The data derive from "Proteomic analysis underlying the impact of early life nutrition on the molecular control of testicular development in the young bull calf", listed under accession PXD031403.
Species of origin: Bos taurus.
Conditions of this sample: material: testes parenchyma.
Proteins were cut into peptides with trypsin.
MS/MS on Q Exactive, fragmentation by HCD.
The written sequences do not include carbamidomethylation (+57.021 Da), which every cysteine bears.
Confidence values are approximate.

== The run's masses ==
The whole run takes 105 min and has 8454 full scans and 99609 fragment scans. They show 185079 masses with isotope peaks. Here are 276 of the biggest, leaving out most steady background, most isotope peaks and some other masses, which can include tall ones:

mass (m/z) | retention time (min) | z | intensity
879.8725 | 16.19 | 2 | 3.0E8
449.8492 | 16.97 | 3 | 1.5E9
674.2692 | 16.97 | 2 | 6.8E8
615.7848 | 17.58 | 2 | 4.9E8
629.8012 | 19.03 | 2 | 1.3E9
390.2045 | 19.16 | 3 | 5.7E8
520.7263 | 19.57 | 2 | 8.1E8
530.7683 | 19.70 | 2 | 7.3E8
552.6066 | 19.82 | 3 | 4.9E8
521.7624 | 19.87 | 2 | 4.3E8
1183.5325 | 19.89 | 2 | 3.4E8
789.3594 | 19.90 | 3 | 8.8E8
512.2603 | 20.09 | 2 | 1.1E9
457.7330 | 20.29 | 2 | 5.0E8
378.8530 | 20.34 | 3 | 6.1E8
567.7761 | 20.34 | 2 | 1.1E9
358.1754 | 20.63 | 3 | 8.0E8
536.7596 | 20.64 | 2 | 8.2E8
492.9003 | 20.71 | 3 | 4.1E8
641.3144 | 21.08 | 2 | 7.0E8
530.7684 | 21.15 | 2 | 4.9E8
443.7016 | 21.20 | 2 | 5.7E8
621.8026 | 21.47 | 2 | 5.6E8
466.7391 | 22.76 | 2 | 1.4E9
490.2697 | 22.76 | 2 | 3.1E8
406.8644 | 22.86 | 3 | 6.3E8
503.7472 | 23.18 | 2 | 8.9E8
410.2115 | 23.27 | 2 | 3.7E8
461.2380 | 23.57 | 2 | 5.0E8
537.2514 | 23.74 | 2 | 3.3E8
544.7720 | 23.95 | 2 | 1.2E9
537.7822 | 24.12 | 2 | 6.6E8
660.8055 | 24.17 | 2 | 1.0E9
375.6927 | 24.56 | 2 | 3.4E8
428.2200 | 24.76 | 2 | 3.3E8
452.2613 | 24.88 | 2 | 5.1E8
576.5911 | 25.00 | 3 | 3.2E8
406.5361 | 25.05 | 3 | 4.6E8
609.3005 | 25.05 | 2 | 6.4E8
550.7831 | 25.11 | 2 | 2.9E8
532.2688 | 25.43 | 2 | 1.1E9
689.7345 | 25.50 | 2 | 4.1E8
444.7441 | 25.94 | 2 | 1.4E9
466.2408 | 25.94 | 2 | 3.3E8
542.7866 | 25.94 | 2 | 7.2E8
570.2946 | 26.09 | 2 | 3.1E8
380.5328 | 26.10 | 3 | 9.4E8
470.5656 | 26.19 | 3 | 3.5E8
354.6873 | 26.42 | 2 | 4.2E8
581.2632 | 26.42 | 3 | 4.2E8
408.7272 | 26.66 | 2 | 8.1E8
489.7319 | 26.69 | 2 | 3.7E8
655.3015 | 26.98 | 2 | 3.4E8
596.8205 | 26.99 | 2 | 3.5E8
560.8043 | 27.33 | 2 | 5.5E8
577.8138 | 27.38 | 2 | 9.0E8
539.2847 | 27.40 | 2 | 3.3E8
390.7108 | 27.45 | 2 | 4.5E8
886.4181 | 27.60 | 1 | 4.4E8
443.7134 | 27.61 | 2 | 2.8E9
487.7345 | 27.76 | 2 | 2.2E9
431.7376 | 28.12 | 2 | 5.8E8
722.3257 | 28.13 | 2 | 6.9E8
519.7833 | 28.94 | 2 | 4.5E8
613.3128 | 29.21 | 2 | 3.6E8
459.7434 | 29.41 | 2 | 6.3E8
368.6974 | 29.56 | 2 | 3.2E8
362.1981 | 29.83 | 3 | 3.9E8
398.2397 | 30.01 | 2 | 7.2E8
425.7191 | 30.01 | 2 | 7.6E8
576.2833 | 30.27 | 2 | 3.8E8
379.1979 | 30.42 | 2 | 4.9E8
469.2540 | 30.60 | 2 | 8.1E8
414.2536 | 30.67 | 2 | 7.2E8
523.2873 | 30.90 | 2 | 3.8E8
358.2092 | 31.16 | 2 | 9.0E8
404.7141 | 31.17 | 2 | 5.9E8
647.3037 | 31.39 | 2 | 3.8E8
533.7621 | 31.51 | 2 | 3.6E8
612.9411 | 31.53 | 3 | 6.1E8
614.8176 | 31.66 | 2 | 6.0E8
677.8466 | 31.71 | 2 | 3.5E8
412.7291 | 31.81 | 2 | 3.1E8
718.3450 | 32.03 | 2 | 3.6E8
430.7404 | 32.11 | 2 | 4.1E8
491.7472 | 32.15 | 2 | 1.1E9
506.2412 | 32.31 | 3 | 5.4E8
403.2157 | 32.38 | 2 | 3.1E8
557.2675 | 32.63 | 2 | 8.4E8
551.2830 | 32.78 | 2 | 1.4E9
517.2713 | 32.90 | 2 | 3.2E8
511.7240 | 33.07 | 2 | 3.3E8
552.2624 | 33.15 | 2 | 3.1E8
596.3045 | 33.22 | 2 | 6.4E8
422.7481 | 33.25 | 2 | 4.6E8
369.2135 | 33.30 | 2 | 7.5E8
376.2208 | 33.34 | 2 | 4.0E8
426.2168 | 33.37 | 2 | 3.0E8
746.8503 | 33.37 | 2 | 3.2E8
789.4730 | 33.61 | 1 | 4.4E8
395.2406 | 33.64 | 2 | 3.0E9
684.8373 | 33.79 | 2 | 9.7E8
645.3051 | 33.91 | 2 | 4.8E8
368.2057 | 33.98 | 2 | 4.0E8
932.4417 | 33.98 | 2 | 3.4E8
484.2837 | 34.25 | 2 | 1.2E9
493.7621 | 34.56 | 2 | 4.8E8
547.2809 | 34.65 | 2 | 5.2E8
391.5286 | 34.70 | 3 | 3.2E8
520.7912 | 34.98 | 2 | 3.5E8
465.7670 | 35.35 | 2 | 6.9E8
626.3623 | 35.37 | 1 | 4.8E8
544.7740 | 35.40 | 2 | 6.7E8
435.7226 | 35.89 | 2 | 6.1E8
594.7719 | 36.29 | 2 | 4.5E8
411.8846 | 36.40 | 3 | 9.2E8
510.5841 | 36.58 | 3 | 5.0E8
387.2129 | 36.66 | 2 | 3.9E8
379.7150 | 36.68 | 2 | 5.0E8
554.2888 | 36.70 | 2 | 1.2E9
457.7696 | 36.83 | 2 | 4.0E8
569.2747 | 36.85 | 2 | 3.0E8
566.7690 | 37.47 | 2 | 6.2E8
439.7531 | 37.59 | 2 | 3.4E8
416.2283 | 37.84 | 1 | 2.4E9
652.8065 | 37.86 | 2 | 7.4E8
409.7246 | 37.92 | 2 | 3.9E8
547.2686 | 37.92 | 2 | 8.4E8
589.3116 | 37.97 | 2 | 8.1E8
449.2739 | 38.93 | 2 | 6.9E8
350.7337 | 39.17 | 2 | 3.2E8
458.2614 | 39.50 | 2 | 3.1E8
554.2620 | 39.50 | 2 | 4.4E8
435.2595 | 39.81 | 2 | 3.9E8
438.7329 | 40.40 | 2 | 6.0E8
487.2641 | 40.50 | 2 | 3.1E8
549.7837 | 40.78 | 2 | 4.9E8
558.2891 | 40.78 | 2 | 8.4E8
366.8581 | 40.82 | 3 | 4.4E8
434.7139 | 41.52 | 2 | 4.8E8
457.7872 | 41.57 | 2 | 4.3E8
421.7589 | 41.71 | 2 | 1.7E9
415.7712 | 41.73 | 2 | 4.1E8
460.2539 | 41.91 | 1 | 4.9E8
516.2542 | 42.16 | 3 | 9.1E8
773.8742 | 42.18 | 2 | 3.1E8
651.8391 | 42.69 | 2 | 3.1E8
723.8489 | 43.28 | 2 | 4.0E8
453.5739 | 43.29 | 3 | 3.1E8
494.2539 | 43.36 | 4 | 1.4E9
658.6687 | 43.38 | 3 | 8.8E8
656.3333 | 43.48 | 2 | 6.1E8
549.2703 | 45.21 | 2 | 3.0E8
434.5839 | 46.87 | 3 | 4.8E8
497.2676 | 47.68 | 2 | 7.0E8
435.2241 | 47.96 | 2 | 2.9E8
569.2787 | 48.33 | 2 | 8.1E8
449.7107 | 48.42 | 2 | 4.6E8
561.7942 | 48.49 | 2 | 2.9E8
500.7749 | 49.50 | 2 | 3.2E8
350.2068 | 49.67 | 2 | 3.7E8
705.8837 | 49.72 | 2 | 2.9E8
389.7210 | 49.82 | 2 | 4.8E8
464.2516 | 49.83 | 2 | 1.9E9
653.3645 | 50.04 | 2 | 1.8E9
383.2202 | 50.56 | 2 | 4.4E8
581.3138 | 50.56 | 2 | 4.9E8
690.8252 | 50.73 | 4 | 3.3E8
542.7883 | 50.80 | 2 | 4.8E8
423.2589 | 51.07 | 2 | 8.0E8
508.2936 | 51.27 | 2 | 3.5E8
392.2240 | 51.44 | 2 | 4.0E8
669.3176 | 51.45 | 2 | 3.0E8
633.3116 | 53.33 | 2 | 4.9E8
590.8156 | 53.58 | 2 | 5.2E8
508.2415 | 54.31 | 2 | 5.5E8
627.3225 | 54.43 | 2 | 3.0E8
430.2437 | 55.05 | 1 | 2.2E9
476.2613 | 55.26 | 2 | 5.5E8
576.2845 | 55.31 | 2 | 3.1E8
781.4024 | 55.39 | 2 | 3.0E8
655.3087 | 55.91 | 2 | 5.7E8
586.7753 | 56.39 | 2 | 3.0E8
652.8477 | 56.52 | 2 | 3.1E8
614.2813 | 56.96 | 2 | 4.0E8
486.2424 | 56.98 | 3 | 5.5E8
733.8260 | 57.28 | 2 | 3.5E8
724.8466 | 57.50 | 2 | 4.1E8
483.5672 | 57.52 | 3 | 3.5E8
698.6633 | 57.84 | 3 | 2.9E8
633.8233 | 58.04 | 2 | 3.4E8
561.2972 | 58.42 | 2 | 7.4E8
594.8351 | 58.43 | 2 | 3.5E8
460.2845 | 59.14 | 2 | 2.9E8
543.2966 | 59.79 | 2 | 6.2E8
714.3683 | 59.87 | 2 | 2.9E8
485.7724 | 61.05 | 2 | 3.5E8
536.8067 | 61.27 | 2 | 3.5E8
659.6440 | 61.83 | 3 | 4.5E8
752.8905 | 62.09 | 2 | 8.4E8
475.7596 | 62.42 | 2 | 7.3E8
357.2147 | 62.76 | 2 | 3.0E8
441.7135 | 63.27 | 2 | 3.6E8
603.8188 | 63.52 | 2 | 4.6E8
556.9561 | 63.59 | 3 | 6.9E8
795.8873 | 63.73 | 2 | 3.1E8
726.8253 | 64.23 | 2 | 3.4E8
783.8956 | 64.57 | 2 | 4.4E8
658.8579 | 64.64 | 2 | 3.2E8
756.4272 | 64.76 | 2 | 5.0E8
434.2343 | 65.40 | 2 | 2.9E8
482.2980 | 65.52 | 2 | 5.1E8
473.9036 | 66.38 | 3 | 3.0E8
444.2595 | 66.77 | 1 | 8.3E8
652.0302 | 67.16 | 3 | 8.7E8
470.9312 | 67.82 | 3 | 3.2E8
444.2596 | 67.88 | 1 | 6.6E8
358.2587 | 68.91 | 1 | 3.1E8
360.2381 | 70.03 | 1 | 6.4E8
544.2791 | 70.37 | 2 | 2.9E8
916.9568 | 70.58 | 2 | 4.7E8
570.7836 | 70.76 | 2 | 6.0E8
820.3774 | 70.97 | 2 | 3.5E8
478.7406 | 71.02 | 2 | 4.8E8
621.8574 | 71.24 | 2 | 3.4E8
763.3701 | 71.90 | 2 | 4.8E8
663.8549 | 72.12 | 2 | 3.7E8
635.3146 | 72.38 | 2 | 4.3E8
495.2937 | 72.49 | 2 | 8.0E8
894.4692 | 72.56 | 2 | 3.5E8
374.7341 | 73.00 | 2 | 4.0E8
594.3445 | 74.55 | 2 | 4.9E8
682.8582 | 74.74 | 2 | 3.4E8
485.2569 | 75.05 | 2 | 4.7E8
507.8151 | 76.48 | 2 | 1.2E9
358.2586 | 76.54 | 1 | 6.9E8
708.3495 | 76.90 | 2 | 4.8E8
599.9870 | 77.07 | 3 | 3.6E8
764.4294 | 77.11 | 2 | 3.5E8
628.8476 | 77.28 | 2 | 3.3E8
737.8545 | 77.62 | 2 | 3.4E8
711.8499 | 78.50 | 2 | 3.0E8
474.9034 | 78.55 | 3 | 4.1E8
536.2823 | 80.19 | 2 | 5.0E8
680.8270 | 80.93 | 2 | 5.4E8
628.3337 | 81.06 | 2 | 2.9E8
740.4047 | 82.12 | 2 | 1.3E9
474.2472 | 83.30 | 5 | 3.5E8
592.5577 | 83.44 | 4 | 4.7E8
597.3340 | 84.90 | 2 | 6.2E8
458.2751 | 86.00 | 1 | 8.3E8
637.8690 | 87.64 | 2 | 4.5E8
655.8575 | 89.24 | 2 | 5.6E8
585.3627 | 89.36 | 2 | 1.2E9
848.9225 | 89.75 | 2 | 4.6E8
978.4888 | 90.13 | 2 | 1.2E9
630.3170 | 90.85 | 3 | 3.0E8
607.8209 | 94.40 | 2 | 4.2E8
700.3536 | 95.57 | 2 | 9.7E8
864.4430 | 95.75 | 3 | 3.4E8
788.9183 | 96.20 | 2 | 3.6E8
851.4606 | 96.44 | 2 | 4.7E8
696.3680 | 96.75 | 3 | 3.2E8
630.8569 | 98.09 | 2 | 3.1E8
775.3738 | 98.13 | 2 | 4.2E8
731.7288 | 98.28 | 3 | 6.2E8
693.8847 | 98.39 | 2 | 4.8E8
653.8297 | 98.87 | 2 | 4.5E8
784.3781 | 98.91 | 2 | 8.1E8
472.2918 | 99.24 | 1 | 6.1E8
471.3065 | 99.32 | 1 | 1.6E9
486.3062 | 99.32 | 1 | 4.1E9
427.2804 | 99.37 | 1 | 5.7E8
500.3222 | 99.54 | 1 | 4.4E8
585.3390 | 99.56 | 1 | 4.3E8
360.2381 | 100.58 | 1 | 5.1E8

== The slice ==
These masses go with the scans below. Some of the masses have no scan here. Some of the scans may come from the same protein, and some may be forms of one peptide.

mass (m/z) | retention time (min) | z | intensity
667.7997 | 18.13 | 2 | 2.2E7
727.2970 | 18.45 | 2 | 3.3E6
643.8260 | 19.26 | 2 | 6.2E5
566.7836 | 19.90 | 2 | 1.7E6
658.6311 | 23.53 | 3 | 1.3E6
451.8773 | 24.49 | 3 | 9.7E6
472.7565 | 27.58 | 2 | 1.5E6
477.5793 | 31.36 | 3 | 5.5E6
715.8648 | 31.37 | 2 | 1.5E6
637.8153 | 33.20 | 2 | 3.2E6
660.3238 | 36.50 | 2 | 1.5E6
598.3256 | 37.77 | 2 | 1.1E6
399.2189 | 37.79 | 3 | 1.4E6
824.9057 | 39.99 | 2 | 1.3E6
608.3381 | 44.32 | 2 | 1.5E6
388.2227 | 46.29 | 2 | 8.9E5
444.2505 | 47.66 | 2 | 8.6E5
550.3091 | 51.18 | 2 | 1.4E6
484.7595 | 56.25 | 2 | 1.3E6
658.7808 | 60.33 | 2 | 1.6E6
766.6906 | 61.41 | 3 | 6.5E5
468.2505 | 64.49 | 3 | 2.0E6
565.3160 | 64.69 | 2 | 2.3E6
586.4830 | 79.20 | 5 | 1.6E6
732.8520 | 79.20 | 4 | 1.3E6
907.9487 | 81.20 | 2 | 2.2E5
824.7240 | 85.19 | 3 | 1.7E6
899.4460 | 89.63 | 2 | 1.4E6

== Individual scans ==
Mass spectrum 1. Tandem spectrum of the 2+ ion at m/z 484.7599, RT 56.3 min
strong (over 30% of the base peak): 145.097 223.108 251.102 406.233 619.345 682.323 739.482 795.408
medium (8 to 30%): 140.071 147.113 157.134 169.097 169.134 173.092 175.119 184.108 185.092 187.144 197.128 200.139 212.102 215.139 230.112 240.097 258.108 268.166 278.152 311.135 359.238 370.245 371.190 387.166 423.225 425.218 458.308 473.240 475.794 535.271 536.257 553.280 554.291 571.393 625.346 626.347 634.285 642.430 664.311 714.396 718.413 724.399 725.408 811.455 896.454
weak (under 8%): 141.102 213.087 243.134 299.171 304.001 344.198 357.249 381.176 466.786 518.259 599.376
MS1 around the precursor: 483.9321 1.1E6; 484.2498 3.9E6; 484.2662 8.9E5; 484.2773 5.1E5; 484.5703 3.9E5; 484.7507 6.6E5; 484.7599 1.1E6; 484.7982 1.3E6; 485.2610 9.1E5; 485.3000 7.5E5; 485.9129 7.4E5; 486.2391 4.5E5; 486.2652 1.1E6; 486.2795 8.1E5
Assignment: SYVPVFEK 95%
From: Probable ATP-dependent RNA helicase DDX4 (DDX4, Q5W5U4)
Peak assignments:
mz,ion
147.11,y1+
423.23,y3+
619.35,y5+
718.41,y6+
251.10,b2+
223.11,a2+
344.20,int PVF
473.24,int PVFE

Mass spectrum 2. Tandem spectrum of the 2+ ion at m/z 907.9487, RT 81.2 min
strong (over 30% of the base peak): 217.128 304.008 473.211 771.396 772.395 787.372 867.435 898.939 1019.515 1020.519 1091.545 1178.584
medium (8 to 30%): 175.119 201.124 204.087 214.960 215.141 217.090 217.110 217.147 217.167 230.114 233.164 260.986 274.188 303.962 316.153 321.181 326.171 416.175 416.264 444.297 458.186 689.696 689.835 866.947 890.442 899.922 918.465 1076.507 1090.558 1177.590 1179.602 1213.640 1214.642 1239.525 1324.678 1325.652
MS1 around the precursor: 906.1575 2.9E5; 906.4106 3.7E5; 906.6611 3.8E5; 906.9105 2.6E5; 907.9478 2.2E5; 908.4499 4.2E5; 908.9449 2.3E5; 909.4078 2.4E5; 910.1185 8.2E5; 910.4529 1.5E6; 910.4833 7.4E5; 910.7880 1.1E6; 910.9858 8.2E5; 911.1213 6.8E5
Assignment: QTLM(+15.99)FSATFPEEIQR with an M+1 precursor 99%
From: Probable ATP-dependent RNA helicase DDX4 (DDX4, Q5W5U4)
Peak assignments:
mz,ion
175.12,y1+
416.26,y3+
771.40,y6+
918.47,y7+
1019.52,y8+
1090.56,y9+
1177.59,y10+
1324.68,y11+
230.11,b2+
326.17,b3-NH3+
473.21,b4-NH3+
898.94,precursor-NH3++
772.40,y6+ iso1
1020.52,y8+ iso1
1178.58,y10+ iso1

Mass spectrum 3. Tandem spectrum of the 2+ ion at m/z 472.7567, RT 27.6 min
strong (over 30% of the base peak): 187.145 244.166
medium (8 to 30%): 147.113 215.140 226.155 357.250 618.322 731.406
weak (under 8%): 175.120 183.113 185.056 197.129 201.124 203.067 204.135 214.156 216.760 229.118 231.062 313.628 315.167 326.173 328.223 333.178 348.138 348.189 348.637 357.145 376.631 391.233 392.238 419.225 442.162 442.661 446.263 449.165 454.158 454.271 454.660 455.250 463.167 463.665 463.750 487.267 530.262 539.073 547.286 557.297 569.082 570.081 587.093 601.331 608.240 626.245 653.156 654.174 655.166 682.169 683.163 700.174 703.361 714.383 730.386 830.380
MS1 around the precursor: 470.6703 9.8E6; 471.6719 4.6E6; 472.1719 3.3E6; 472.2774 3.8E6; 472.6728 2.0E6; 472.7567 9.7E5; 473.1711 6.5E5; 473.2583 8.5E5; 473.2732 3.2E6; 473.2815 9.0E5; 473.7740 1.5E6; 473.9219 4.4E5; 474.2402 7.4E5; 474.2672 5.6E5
Assignment: QLEQLEGK 90%
From: Ciliary rootlet coiled-coil, rootletin (CROCC, E1BBS9)
Peak assignments:
mz,ion
147.11,y1+
204.14,y2+
333.18,y3+
446.26,y4+
703.36,y6+
315.17,y3-H2O+
557.30,y5-NH3+
214.16,a2+
463.75,precursor-H2O++
Likely co-fragmented peptide: TLLAQANSK (2+), giving b2+ 215.14, b3+ 328.22, y3+ 348.19, y4+ 419.23, y5+ 547.29, y6+ 618.32, y7+ 731.41

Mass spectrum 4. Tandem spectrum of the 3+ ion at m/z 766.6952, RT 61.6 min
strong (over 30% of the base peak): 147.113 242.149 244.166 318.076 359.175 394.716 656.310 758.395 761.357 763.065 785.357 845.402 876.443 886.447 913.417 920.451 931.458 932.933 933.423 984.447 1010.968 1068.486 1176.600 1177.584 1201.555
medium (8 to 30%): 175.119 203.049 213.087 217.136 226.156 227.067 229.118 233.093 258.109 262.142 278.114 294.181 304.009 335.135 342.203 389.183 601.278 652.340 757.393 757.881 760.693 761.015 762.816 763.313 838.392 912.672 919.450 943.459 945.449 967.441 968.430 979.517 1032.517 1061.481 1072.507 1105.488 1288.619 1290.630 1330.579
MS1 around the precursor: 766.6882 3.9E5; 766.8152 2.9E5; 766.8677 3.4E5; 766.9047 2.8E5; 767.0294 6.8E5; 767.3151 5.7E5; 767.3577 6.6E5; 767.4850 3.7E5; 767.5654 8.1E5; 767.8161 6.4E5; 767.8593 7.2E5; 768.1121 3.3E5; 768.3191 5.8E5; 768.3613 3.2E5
Assignment: RWELTAEGEEIAQEGSHEAR 99%
From: Phenylalanine--tRNA ligase alpha subunit (FARSA, A7MBD4)
Peak assignments:
mz,ion
175.12,y1+
656.31,y6+
785.36,y7+
913.42,y8+
984.45,y9+
757.39,b6+
886.45,b7+
943.46,b8+
1072.51,b9+
1201.56,b10+
601.28,b10++
967.44,y9-NH3+
760.69,precursor-H2O+++
761.02,precursor-NH3+++
258.11,int AEG

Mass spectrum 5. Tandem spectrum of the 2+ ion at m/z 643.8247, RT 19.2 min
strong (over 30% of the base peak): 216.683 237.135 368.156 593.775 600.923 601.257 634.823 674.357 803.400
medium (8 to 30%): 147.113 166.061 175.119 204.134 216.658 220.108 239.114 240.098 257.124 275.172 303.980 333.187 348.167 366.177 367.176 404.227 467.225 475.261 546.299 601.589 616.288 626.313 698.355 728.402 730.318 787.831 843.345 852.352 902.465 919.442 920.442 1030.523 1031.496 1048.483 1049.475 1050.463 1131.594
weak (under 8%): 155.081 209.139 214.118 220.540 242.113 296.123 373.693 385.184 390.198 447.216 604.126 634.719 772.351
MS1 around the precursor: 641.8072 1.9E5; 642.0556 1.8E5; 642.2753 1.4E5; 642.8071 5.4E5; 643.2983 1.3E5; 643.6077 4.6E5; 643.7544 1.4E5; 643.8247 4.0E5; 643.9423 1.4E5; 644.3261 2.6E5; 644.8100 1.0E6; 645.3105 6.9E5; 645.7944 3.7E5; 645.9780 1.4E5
Assignment: QQQVEQAAAASR 99%
From: Ciliary rootlet coiled-coil, rootletin (CROCC, E1BBS9)
Peak assignments:
mz,ion
175.12,y1+
333.19,y3+
404.23,y4+
475.26,y5+
546.30,y6+
674.36,y7+
803.40,y8+
902.47,y9+
1030.52,y10+
257.12,b2+
385.18,b3+
239.11,b2-H2O+
240.10,b2-NH3+
367.18,b3-H2O+
368.16,b3-NH3+
467.23,b4-NH3+
634.82,precursor-H2O++
214.12,int AAA

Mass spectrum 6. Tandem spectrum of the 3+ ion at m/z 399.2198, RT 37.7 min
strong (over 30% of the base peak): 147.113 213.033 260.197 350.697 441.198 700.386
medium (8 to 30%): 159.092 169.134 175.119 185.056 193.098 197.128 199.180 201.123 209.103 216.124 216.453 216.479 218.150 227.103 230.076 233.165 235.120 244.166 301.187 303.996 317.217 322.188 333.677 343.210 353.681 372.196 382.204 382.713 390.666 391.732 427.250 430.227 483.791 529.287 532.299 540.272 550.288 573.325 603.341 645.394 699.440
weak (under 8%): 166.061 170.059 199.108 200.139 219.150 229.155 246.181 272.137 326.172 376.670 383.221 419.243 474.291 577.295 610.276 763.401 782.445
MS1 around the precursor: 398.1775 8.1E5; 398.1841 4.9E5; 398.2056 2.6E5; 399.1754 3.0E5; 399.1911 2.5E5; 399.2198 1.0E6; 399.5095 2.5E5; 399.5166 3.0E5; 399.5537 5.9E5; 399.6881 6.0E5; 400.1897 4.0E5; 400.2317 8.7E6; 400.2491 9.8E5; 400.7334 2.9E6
Assignment: DNLAHSLQVAK 99%
From: Ciliary rootlet coiled-coil, rootletin (CROCC, E1BBS9)
Peak assignments:
mz,ion
147.11,y1+
218.15,y2+
317.22,y3+
645.39,y6+
782.45,y7+
391.73,y7++
427.25,y8++
483.79,y9++
230.08,b2+
200.14,y2-H2O+
201.12,y2-NH3+
383.22,y7-NH3++
532.30,y10-NH3++

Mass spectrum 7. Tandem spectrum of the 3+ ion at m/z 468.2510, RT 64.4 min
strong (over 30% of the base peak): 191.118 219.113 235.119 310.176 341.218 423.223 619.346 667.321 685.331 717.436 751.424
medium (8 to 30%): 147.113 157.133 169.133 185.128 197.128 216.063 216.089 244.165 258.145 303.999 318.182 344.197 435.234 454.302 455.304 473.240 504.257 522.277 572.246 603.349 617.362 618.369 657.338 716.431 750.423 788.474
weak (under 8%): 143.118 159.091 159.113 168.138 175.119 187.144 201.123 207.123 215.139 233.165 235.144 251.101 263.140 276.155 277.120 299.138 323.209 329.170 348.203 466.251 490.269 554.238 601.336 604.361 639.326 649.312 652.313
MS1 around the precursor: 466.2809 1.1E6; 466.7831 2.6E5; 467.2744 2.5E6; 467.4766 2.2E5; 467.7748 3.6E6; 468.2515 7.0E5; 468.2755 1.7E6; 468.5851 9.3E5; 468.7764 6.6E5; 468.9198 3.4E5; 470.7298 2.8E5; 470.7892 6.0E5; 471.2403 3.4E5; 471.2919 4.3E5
Relative to scan 1, this peptide measures about 434.23 Da heavier. Recurring here: scan 1's y1+, y3+ and y5+. Shifted by that mass: scan 1's b2+ to 685.33 (b6+ here).
Assignment: PHISSYVPVFEK 99%
From: Probable ATP-dependent RNA helicase DDX4 (DDX4, Q5W5U4)
Peak assignments:
mz,ion
147.11,y1+
276.16,y2+
423.22,y3+
619.35,y5+
310.18,y5++
235.12,b2+
348.20,b3+
435.23,b4+
685.33,b6+
258.15,y2-H2O+
601.34,y5-H2O+
504.26,b5-H2O+
667.32,b6-H2O+
207.12,a2+
657.34,a6+
344.20,int PVF
473.24,int PVFE

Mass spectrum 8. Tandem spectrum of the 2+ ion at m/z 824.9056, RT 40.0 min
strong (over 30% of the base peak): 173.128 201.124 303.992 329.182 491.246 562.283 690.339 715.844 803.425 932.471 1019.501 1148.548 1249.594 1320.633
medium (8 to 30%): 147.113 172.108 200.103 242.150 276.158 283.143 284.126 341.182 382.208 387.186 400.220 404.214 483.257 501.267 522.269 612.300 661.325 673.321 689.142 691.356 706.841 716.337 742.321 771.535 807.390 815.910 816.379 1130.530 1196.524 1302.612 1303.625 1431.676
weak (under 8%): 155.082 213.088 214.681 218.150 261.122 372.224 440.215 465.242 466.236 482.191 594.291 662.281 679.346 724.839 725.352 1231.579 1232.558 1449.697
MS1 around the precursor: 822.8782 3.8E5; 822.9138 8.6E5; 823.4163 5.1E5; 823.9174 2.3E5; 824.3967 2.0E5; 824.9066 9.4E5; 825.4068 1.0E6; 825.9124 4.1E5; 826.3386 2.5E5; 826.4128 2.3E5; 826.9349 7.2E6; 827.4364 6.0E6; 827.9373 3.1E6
Assignment: SLQATESELQASQEK 99%
From: Ciliary rootlet coiled-coil, rootletin (CROCC, E1BBS9)
Peak assignments:
mz,ion
147.11,y1+
276.16,y2+
404.21,y3+
491.25,y4+
562.28,y5+
690.34,y6+
803.43,y7+
932.47,y8+
1019.50,y9+
1148.55,y10+
1249.59,y11+
1320.63,y12+
724.84,y13++
201.12,b2+
329.18,b3+
400.22,b4+
501.27,b5+
387.19,y3-NH3+
673.32,y6-NH3+
1130.53,y10-H2O+
1231.58,y11-H2O+
1232.56,y11-NH3+
1302.61,y12-H2O+
1431.68,y13-NH3+
715.84,y13-H2O++
716.34,y13-NH3++
382.21,b4-H2O+
483.26,b5-H2O+
612.30,b6-H2O+
173.13,a2+
372.22,a4+
172.11,int QA-CO
200.10,int QA
242.15,int LQ
1303.63,y12-H2O+ iso1

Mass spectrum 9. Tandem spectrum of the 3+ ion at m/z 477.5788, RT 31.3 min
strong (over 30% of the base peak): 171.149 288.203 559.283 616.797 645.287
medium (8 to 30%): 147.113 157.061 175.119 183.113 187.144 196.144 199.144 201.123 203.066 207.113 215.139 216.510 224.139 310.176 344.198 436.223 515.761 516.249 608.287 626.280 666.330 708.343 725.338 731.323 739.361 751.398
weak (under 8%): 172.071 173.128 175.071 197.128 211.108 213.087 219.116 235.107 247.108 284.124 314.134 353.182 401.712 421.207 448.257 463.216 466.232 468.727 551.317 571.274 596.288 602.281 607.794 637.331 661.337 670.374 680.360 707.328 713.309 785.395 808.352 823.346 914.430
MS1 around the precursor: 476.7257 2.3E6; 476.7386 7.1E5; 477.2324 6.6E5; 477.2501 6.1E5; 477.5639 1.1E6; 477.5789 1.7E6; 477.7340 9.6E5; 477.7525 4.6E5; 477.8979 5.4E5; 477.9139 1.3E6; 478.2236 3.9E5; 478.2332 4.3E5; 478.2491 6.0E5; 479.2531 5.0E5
Assignment: VVDSVEDEVQRR 99%
From: Phenylalanine--tRNA ligase alpha subunit (FARSA, A7MBD4)
Peak assignments:
mz,ion
175.12,y1+
344.20,y5++
401.71,y6++
466.23,y7++
559.28,y9++
616.80,y10++
666.33,y11++
199.14,b2+
785.40,y6-NH3+
914.43,y7-NH3+
607.79,y10-H2O++
608.29,y10-NH3++
171.15,a2+

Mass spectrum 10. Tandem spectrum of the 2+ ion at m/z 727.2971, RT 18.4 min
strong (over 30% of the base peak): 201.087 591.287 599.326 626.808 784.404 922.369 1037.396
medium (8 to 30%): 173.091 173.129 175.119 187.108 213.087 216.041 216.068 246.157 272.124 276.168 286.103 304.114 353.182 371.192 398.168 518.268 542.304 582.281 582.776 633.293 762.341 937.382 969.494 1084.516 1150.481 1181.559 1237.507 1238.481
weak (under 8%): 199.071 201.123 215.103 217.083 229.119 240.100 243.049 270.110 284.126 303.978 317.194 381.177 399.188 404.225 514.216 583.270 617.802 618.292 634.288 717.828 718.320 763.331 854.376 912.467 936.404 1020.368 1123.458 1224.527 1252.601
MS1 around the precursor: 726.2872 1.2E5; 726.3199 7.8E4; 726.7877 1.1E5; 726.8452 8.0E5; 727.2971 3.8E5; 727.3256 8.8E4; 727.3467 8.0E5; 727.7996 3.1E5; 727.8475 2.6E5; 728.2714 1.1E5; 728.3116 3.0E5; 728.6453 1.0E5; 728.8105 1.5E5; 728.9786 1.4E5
Assignment: ESSIDCEDNQTR 99%
From: Probable ATP-dependent RNA helicase DDX4 (DDX4, Q5W5U4)
Peak assignments:
mz,ion
175.12,y1+
276.17,y2+
404.23,y3+
518.27,y4+
633.29,y5+
762.34,y6+
922.37,y7+
1037.40,y8+
1150.48,y9+
1237.51,y10+
217.08,b2+
304.11,b3+
1020.37,y8-NH3+
199.07,b2-H2O+
286.10,b3-H2O+
399.19,b4-H2O+
514.22,b5-H2O+
Likely co-fragmented peptide: AEAPDGQGQGPQAAR (2+), giving b2+ 201.09, y2+ 246.16, b3+ 272.12, y3+ 317.19, y5+ 542.30, y6+ 599.33, y8+ 784.40, y9+ 912.47, y11+ 1084.52, y12+ 1181.56, y13+ 1252.60

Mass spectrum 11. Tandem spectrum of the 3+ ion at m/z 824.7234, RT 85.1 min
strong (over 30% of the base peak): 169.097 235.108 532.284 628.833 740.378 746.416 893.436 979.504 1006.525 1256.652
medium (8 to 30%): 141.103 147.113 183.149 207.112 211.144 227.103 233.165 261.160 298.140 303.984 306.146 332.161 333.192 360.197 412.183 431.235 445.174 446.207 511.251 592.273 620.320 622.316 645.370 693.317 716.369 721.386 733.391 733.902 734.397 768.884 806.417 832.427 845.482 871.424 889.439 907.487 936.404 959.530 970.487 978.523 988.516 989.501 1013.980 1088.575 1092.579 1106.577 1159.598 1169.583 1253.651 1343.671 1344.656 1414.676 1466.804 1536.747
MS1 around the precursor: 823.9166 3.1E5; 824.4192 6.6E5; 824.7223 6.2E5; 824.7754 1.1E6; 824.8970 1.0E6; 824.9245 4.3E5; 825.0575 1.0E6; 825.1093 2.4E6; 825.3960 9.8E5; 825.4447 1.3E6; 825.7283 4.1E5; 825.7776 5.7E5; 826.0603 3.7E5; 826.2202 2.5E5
Assignment: PAYNPYTEPSMEIFSYHQGLK 90%
From: Phenylalanine--tRNA ligase alpha subunit (FARSA, A7MBD4)
Peak assignments:
mz,ion
147.11,y1+
832.43,y7+
979.50,y8+
1092.58,y9+
1536.75,y13+
768.88,y13++
1013.98,y17++
169.10,b2+
332.16,b3+
446.21,b4+
936.40,b8+
141.10,a2+

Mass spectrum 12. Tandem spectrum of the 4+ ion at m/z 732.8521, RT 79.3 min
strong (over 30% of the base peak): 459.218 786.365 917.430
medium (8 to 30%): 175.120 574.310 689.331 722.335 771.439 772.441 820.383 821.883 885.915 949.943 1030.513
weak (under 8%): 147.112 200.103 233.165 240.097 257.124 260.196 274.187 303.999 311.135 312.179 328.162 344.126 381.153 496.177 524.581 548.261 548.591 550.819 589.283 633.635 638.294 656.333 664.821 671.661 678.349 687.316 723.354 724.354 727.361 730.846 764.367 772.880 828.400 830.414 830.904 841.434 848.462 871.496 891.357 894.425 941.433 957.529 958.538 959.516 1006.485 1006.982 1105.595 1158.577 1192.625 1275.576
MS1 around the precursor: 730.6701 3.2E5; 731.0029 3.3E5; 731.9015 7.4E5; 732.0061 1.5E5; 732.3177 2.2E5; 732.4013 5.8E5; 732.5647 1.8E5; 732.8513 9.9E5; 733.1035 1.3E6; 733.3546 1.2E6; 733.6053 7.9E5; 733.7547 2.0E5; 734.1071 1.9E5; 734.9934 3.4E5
Assignment: DQHDTFFLRDPAQAQQLPMDYVHR 99%
From: Phenylalanine--tRNA ligase alpha subunit (FARSA, A7MBD4)
Peak assignments:
mz,ion
175.12,y1+
312.18,y2+
574.31,y4+
689.33,y5+
820.38,y6+
917.43,y7+
459.22,y7++
1030.51,y8+
1158.58,y9+
381.15,b3+
496.18,b4+
891.36,b7+
1275.58,b10+
638.29,b10++
722.34,b12++
786.37,b13++
524.58,b13+++
821.88,b14++
548.26,b14+++
885.92,b15++
949.94,b16++
633.64,b16+++
1006.49,b17++
941.43,b16-NH3++
200.10,int AQ
257.12,int QQ
328.16,int QAQ
344.13,int PMD
548.59,b14+++ iso1
1006.98,b17++ iso1

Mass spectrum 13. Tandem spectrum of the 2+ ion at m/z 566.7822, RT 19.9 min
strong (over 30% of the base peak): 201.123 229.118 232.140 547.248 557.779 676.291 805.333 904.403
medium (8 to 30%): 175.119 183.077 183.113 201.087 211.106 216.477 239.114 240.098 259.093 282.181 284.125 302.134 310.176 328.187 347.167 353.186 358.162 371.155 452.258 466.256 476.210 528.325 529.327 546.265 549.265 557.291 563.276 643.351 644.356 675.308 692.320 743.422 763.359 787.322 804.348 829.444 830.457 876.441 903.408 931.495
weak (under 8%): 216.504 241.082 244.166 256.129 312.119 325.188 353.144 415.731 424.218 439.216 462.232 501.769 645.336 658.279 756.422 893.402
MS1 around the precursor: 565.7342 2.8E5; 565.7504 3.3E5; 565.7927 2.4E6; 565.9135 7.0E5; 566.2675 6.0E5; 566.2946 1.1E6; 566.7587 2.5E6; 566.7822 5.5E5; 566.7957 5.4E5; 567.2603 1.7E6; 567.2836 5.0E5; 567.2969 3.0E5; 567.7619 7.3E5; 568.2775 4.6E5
Assignment: QQLAETEASR 99%
From: Ciliary rootlet coiled-coil, rootletin (CROCC, E1BBS9)
Peak assignments:
mz,ion
175.12,y1+
462.23,y4+
563.28,y5+
692.32,y6+
763.36,y7+
876.44,y8+
239.11,b2-H2O+
240.10,b2-NH3+
424.22,b4-NH3+
557.78,precursor-H2O++

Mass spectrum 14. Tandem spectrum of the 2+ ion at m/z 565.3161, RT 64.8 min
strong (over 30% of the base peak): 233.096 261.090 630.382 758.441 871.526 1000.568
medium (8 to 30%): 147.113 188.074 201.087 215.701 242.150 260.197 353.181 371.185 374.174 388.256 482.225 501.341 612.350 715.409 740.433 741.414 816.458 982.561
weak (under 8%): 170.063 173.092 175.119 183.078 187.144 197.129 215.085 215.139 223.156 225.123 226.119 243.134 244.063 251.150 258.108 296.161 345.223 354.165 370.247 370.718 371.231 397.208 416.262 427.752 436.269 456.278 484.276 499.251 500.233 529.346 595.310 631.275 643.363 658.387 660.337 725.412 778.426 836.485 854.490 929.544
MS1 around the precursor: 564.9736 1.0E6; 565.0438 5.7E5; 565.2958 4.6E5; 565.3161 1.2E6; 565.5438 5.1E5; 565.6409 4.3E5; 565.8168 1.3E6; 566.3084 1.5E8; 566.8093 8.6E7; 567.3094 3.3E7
Assignment: EALTGELAGLR 99%
From: Ciliary rootlet coiled-coil, rootletin (CROCC, E1BBS9)
Peak assignments:
mz,ion
175.12,y1+
345.22,y3+
416.26,y4+
529.35,y5+
658.39,y6+
715.41,y7+
816.46,y8+
929.54,y9+
201.09,b2+
982.56,y10-H2O+
183.08,b2-H2O+
296.16,b3-H2O+
397.21,b4-H2O+
173.09,a2+
Likely co-fragmented peptide: MELQEIQLK (2+), giving y1+ 147.11, y2+ 260.20, b2+ 261.09, b3+ 374.17, y3+ 388.26, y4+ 501.34, y5+ 630.38, b5+ 631.28, y6+ 758.44, y7+ 871.53, y8+ 1000.57

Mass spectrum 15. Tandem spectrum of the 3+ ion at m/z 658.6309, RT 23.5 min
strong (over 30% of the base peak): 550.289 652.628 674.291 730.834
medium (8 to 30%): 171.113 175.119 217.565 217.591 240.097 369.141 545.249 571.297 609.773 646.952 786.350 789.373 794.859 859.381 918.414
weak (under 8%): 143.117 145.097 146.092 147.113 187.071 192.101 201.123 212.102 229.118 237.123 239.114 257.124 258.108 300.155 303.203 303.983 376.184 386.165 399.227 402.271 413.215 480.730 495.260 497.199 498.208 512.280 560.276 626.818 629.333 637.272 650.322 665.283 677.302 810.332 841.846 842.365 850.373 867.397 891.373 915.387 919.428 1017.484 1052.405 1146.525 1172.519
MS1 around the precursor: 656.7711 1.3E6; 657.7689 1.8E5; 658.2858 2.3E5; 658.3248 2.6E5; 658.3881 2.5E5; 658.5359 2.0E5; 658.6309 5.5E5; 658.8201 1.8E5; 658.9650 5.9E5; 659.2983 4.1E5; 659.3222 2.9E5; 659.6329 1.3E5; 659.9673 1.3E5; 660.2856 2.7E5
Assignment: QQEQLEEEREDAAQDR 99%
From: Ciliary rootlet coiled-coil, rootletin (CROCC, E1BBS9)
Peak assignments:
mz,ion
175.12,y1+
560.28,y5+
480.73,y8++
545.25,y9++
609.77,y10++
674.29,y11++
730.83,y12++
794.86,y13++
859.38,y14++
257.12,b2+
386.17,b3+
665.28,y11-H2O++
850.37,y14-H2O++
239.11,b2-H2O+
240.10,b2-NH3+
369.14,b3-NH3+
497.20,b4-NH3+
867.40,b7-H2O+
891.37,b15-H2O++
652.63,precursor-H2O+++
187.07,int DA
258.11,int QE
Likely co-fragmented peptide: VAEVEGEQVDNK (2+), giving y1+ 147.11, b2+ 171.11, b3+ 300.16, y3+ 376.18, y7+ 789.37, y8+ 918.41, y9+ 1017.48, y10+ 1146.53

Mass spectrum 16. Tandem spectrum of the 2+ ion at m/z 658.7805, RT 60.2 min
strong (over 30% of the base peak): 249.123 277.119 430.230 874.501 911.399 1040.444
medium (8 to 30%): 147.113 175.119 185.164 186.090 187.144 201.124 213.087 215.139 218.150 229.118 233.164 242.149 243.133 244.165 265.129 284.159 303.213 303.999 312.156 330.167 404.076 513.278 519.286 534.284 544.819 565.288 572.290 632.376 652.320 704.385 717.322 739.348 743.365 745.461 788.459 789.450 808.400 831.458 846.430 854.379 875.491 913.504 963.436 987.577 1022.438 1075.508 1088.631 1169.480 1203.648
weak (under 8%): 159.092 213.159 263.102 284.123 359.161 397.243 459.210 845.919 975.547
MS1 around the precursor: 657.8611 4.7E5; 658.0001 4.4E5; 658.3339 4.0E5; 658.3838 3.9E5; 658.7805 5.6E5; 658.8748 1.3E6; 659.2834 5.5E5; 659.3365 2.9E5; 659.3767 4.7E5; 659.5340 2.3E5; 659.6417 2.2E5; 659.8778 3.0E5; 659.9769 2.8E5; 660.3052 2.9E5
Assignment: FEEGDSSGFWR 99%
From: Probable ATP-dependent RNA helicase DDX4 (DDX4, Q5W5U4)
Peak assignments:
mz,ion
175.12,y1+
565.29,y4+
652.32,y5+
739.35,y6+
854.38,y7+
911.40,y8+
1040.44,y9+
1169.48,y10+
277.12,b2+
1022.44,y9-H2O+
249.12,a2+
159.09,W immonium

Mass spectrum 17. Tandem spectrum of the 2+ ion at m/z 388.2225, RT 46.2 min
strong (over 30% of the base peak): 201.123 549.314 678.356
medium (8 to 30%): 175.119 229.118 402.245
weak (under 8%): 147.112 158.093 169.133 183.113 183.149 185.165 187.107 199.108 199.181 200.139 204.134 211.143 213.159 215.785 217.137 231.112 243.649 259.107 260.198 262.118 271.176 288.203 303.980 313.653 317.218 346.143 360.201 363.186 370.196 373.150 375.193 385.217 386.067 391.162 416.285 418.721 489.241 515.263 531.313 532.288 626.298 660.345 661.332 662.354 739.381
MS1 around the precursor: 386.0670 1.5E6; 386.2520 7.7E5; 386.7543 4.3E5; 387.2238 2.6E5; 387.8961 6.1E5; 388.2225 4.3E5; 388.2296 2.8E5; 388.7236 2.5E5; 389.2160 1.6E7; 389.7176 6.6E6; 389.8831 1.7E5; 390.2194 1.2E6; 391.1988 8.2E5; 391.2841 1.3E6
Assignment: LMDVIGK 90%
From: Probable ATP-dependent RNA helicase DDX4 (DDX4, Q5W5U4)
Peak assignments:
mz,ion
147.11,y1+
204.13,y2+
317.22,y3+
416.29,y4+
531.31,y5+
662.35,y6+
187.11,y2-NH3+
217.14,a2+
Likely co-fragmented peptide: VLIPIHEANR (3+), giving y1+ 175.12, b2+ 213.16, y3+ 360.20, y4+ 489.24, y5+ 626.30, y6+ 739.38

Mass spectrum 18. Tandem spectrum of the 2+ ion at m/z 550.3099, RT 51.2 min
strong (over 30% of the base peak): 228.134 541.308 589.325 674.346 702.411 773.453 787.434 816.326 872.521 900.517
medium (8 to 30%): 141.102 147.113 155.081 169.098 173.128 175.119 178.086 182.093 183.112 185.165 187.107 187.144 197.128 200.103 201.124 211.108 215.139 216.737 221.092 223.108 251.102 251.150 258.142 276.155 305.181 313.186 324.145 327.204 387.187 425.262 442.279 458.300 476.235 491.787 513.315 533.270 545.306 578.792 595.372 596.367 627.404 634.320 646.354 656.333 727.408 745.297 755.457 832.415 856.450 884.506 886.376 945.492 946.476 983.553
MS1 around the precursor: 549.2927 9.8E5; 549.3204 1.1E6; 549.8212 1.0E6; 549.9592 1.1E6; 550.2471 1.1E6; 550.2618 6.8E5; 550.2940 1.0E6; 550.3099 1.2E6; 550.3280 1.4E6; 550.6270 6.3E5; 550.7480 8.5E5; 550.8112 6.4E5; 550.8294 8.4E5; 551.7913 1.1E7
Assignment: QALLEEQLR 99%
From: Ciliary rootlet coiled-coil, rootletin (CROCC, E1BBS9)
Peak assignments:
mz,ion
175.12,y1+
545.31,y4+
674.35,y5+
787.43,y6+
900.52,y7+
200.10,b2+
313.19,b3+
656.33,y5-H2O+
182.09,b2-H2O+
541.31,precursor-H2O++
Likely co-fragmented peptide: VQVALGNIASK (2+), giving y1+ 147.11, b2+ 228.13, y3+ 305.18, b3+ 327.20, y7+ 702.41, y8+ 773.45, y9+ 872.52

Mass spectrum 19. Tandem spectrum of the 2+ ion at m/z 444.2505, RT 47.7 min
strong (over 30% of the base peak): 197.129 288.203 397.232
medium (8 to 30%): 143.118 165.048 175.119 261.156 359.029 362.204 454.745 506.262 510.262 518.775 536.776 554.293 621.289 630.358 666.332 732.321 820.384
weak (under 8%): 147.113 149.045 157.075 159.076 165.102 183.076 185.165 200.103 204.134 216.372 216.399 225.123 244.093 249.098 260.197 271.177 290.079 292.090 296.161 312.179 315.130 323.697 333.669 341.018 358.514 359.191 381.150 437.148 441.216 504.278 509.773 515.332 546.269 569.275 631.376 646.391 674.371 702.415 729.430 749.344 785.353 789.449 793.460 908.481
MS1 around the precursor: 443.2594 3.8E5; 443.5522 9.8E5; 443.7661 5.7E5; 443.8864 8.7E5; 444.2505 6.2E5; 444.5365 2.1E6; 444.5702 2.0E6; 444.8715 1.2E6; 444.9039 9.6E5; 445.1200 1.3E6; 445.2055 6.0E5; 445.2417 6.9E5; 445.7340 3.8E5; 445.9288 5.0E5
Assignment: SAVDLLNR 85%
From: Ciliary rootlet coiled-coil, rootletin (CROCC, E1BBS9)
Peak assignments:
mz,ion
175.12,y1+
515.33,y4+
630.36,y5+
729.43,y6+
159.08,b2+

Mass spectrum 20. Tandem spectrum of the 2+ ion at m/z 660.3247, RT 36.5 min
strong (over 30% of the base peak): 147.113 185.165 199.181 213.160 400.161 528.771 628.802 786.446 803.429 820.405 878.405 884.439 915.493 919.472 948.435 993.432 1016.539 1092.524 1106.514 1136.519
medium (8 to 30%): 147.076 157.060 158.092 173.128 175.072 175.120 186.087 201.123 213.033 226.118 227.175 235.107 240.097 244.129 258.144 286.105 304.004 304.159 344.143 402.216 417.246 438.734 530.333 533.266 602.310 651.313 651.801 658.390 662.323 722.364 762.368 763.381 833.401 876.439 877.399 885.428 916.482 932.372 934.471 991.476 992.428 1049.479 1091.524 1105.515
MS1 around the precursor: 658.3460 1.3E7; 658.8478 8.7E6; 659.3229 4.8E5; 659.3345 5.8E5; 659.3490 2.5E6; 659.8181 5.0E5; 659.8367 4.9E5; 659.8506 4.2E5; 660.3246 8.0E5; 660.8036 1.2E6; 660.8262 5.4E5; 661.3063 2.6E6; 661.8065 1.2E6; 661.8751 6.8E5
Assignment: SSETEQQLLER 99%
From: Ciliary rootlet coiled-coil, rootletin (CROCC, E1BBS9)
Peak assignments:
mz,ion
175.12,y1+
304.16,y2+
417.25,y3+
530.33,y4+
658.39,y5+
786.45,y6+
915.49,y7+
1016.54,y8+
175.07,b2+
158.09,y1-NH3+
157.06,b2-H2O+
286.11,b3-H2O+
147.08,a2+
Likely co-fragmented peptide: VLLDDTQSEAAR (2+), giving b2+ 213.16, y5+ 533.27, y8+ 877.40, y9+ 992.43, y10+ 1105.52

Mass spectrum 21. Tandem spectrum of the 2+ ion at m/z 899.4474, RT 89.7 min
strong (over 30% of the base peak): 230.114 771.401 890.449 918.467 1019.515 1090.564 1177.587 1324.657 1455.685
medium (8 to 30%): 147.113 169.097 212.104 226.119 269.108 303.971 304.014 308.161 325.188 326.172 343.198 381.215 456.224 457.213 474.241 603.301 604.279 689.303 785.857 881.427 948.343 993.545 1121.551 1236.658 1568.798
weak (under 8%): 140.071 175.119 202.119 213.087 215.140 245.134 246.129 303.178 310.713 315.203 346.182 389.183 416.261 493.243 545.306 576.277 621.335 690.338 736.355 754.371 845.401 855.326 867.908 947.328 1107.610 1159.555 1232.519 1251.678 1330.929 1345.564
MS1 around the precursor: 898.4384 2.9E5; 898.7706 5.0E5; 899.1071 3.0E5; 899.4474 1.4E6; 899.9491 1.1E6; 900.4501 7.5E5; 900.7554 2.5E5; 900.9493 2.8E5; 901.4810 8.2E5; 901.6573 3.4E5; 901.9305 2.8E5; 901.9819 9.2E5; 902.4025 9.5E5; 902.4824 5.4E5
Assignment: QTLMFSATFPEEIQR 99%
From: Probable ATP-dependent RNA helicase DDX4 (DDX4, Q5W5U4)
Peak assignments:
mz,ion
175.12,y1+
303.18,y2+
416.26,y3+
545.31,y4+
771.40,y6+
918.47,y7+
1019.52,y8+
1090.56,y9+
1177.59,y10+
1324.66,y11+
1455.69,y12+
1568.80,y13+
230.11,b2+
343.20,b3+
474.24,b4+
754.37,y6-NH3+
212.10,b2-H2O+
213.09,b2-NH3+
325.19,b3-H2O+
326.17,b3-NH3+
456.22,b4-H2O+
457.21,b4-NH3+
603.30,b5-H2O+
604.28,b5-NH3+
202.12,a2+
315.20,a3+
890.45,precursor-H2O++
215.14,int TL
245.13,int LM
346.18,int TLM

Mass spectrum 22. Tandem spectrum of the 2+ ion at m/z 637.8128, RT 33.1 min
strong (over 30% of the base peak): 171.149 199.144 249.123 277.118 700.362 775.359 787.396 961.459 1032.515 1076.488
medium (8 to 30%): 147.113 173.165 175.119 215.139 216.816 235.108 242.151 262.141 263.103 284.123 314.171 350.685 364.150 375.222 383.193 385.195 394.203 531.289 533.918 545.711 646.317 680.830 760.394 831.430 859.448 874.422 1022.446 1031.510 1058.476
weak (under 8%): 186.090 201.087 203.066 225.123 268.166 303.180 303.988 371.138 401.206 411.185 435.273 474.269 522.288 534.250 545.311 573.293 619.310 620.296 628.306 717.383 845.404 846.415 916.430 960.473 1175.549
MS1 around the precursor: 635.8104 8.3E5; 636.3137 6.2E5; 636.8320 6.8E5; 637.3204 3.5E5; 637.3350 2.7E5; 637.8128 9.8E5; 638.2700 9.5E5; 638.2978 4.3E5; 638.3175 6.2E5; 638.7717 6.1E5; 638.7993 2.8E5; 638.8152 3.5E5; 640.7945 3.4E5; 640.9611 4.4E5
Assignment: VVDSVEDEVQR 99%
From: Phenylalanine--tRNA ligase alpha subunit (FARSA, A7MBD4)
Peak assignments:
mz,ion
175.12,y1+
303.18,y2+
531.29,y4+
646.32,y5+
775.36,y6+
874.42,y7+
961.46,y8+
1076.49,y9+
1175.55,y10+
199.14,b2+
314.17,b3+
401.21,b4+
628.31,y5-H2O+
1058.48,y9-H2O+
383.19,b4-H2O+
171.15,a2+
203.07,int DS

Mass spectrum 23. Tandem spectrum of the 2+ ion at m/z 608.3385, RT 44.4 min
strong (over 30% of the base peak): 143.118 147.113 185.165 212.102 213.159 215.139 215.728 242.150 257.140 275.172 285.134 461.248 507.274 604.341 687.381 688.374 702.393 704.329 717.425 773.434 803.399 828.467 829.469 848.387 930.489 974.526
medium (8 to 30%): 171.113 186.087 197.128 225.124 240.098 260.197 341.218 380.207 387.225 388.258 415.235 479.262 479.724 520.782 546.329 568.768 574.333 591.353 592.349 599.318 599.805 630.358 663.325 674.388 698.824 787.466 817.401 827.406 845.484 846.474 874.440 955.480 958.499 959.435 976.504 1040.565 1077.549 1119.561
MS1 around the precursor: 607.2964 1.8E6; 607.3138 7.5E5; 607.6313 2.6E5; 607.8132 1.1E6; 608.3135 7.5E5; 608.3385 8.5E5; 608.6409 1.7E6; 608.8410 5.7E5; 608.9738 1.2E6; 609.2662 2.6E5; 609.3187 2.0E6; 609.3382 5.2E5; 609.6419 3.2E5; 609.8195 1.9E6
Assignment: LQEQLTQLSR 90%
From: Ciliary rootlet coiled-coil, rootletin (CROCC, E1BBS9)
Peak assignments:
mz,ion
604.34,y5+
717.43,y6+
845.48,y7+
974.53,y8+
242.15,b2+
225.12,b2-NH3+

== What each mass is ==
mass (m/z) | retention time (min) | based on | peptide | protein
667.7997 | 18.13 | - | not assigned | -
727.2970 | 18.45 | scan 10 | ESSIDCEDNQTR | DDX4
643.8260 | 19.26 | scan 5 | QQQVEQAAAASR | CROCC
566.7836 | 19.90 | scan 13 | QQLAETEASR | CROCC
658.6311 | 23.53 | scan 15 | QQEQLEEEREDAAQDR | CROCC
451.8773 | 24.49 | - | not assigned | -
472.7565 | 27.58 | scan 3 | QLEQLEGK | CROCC
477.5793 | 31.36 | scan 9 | VVDSVEDEVQRR | FARSA
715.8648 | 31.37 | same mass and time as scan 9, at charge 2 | VVDSVEDEVQRR | FARSA
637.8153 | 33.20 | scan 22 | VVDSVEDEVQR | FARSA
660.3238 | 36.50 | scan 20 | SSETEQQLLER | CROCC
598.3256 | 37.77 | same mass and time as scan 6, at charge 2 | DNLAHSLQVAK | CROCC
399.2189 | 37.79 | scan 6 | DNLAHSLQVAK | CROCC
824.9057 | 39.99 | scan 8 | SLQATESELQASQEK | CROCC
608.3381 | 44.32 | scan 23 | LQEQLTQLSR | CROCC
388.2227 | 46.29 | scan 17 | LMDVIGK | DDX4
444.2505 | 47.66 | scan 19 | SAVDLLNR | CROCC
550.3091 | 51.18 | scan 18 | QALLEEQLR | CROCC
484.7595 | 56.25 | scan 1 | SYVPVFEK | DDX4
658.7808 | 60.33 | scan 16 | FEEGDSSGFWR | DDX4
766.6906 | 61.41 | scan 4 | RWELTAEGEEIAQEGSHEAR | FARSA
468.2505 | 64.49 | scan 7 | PHISSYVPVFEK | DDX4
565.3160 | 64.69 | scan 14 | EALTGELAGLR | CROCC
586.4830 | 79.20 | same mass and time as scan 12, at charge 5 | DQHDTFFLRDPAQAQQLPMDYVHR | FARSA
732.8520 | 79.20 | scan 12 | DQHDTFFLRDPAQAQQLPMDYVHR | FARSA
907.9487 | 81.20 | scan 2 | QTLM(+15.99)FSATFPEEIQR with an M+1 precursor | DDX4
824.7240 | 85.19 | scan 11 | PAYNPYTEPSMEIFSYHQGLK | FARSA
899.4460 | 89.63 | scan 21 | QTLMFSATFPEEIQR | DDX4

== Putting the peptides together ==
- Scans 1, 2, 7, 10, 16, 17 and 21: 6 peptides of Probable ATP-dependent RNA helicase DDX4 (DDX4, Q5W5U4). These scans cover residues 13-24, 103-125, 428-434 and 478-492 of its 729 residues.
- Scans 3, 5, 6, 8, 13, 14, 15, 18, 19, 20 and 23: 11 peptides of Ciliary rootlet coiled-coil, rootletin (CROCC, E1BBS9). These scans cover residues 168-178, 341-349, 572-579, 582-592, 615-630, 643-650, 749-760, 808-817, 918-928, 1506-1515 and 1577-1591 of its 1980 residues.
- Scans 4, 9, 11, 12 and 22: 5 peptides of Phenylalanine--tRNA ligase alpha subunit (FARSA, A7MBD4). These scans cover residues 60-79, 128-139, 272-295 and 407-427 of its 508 residues.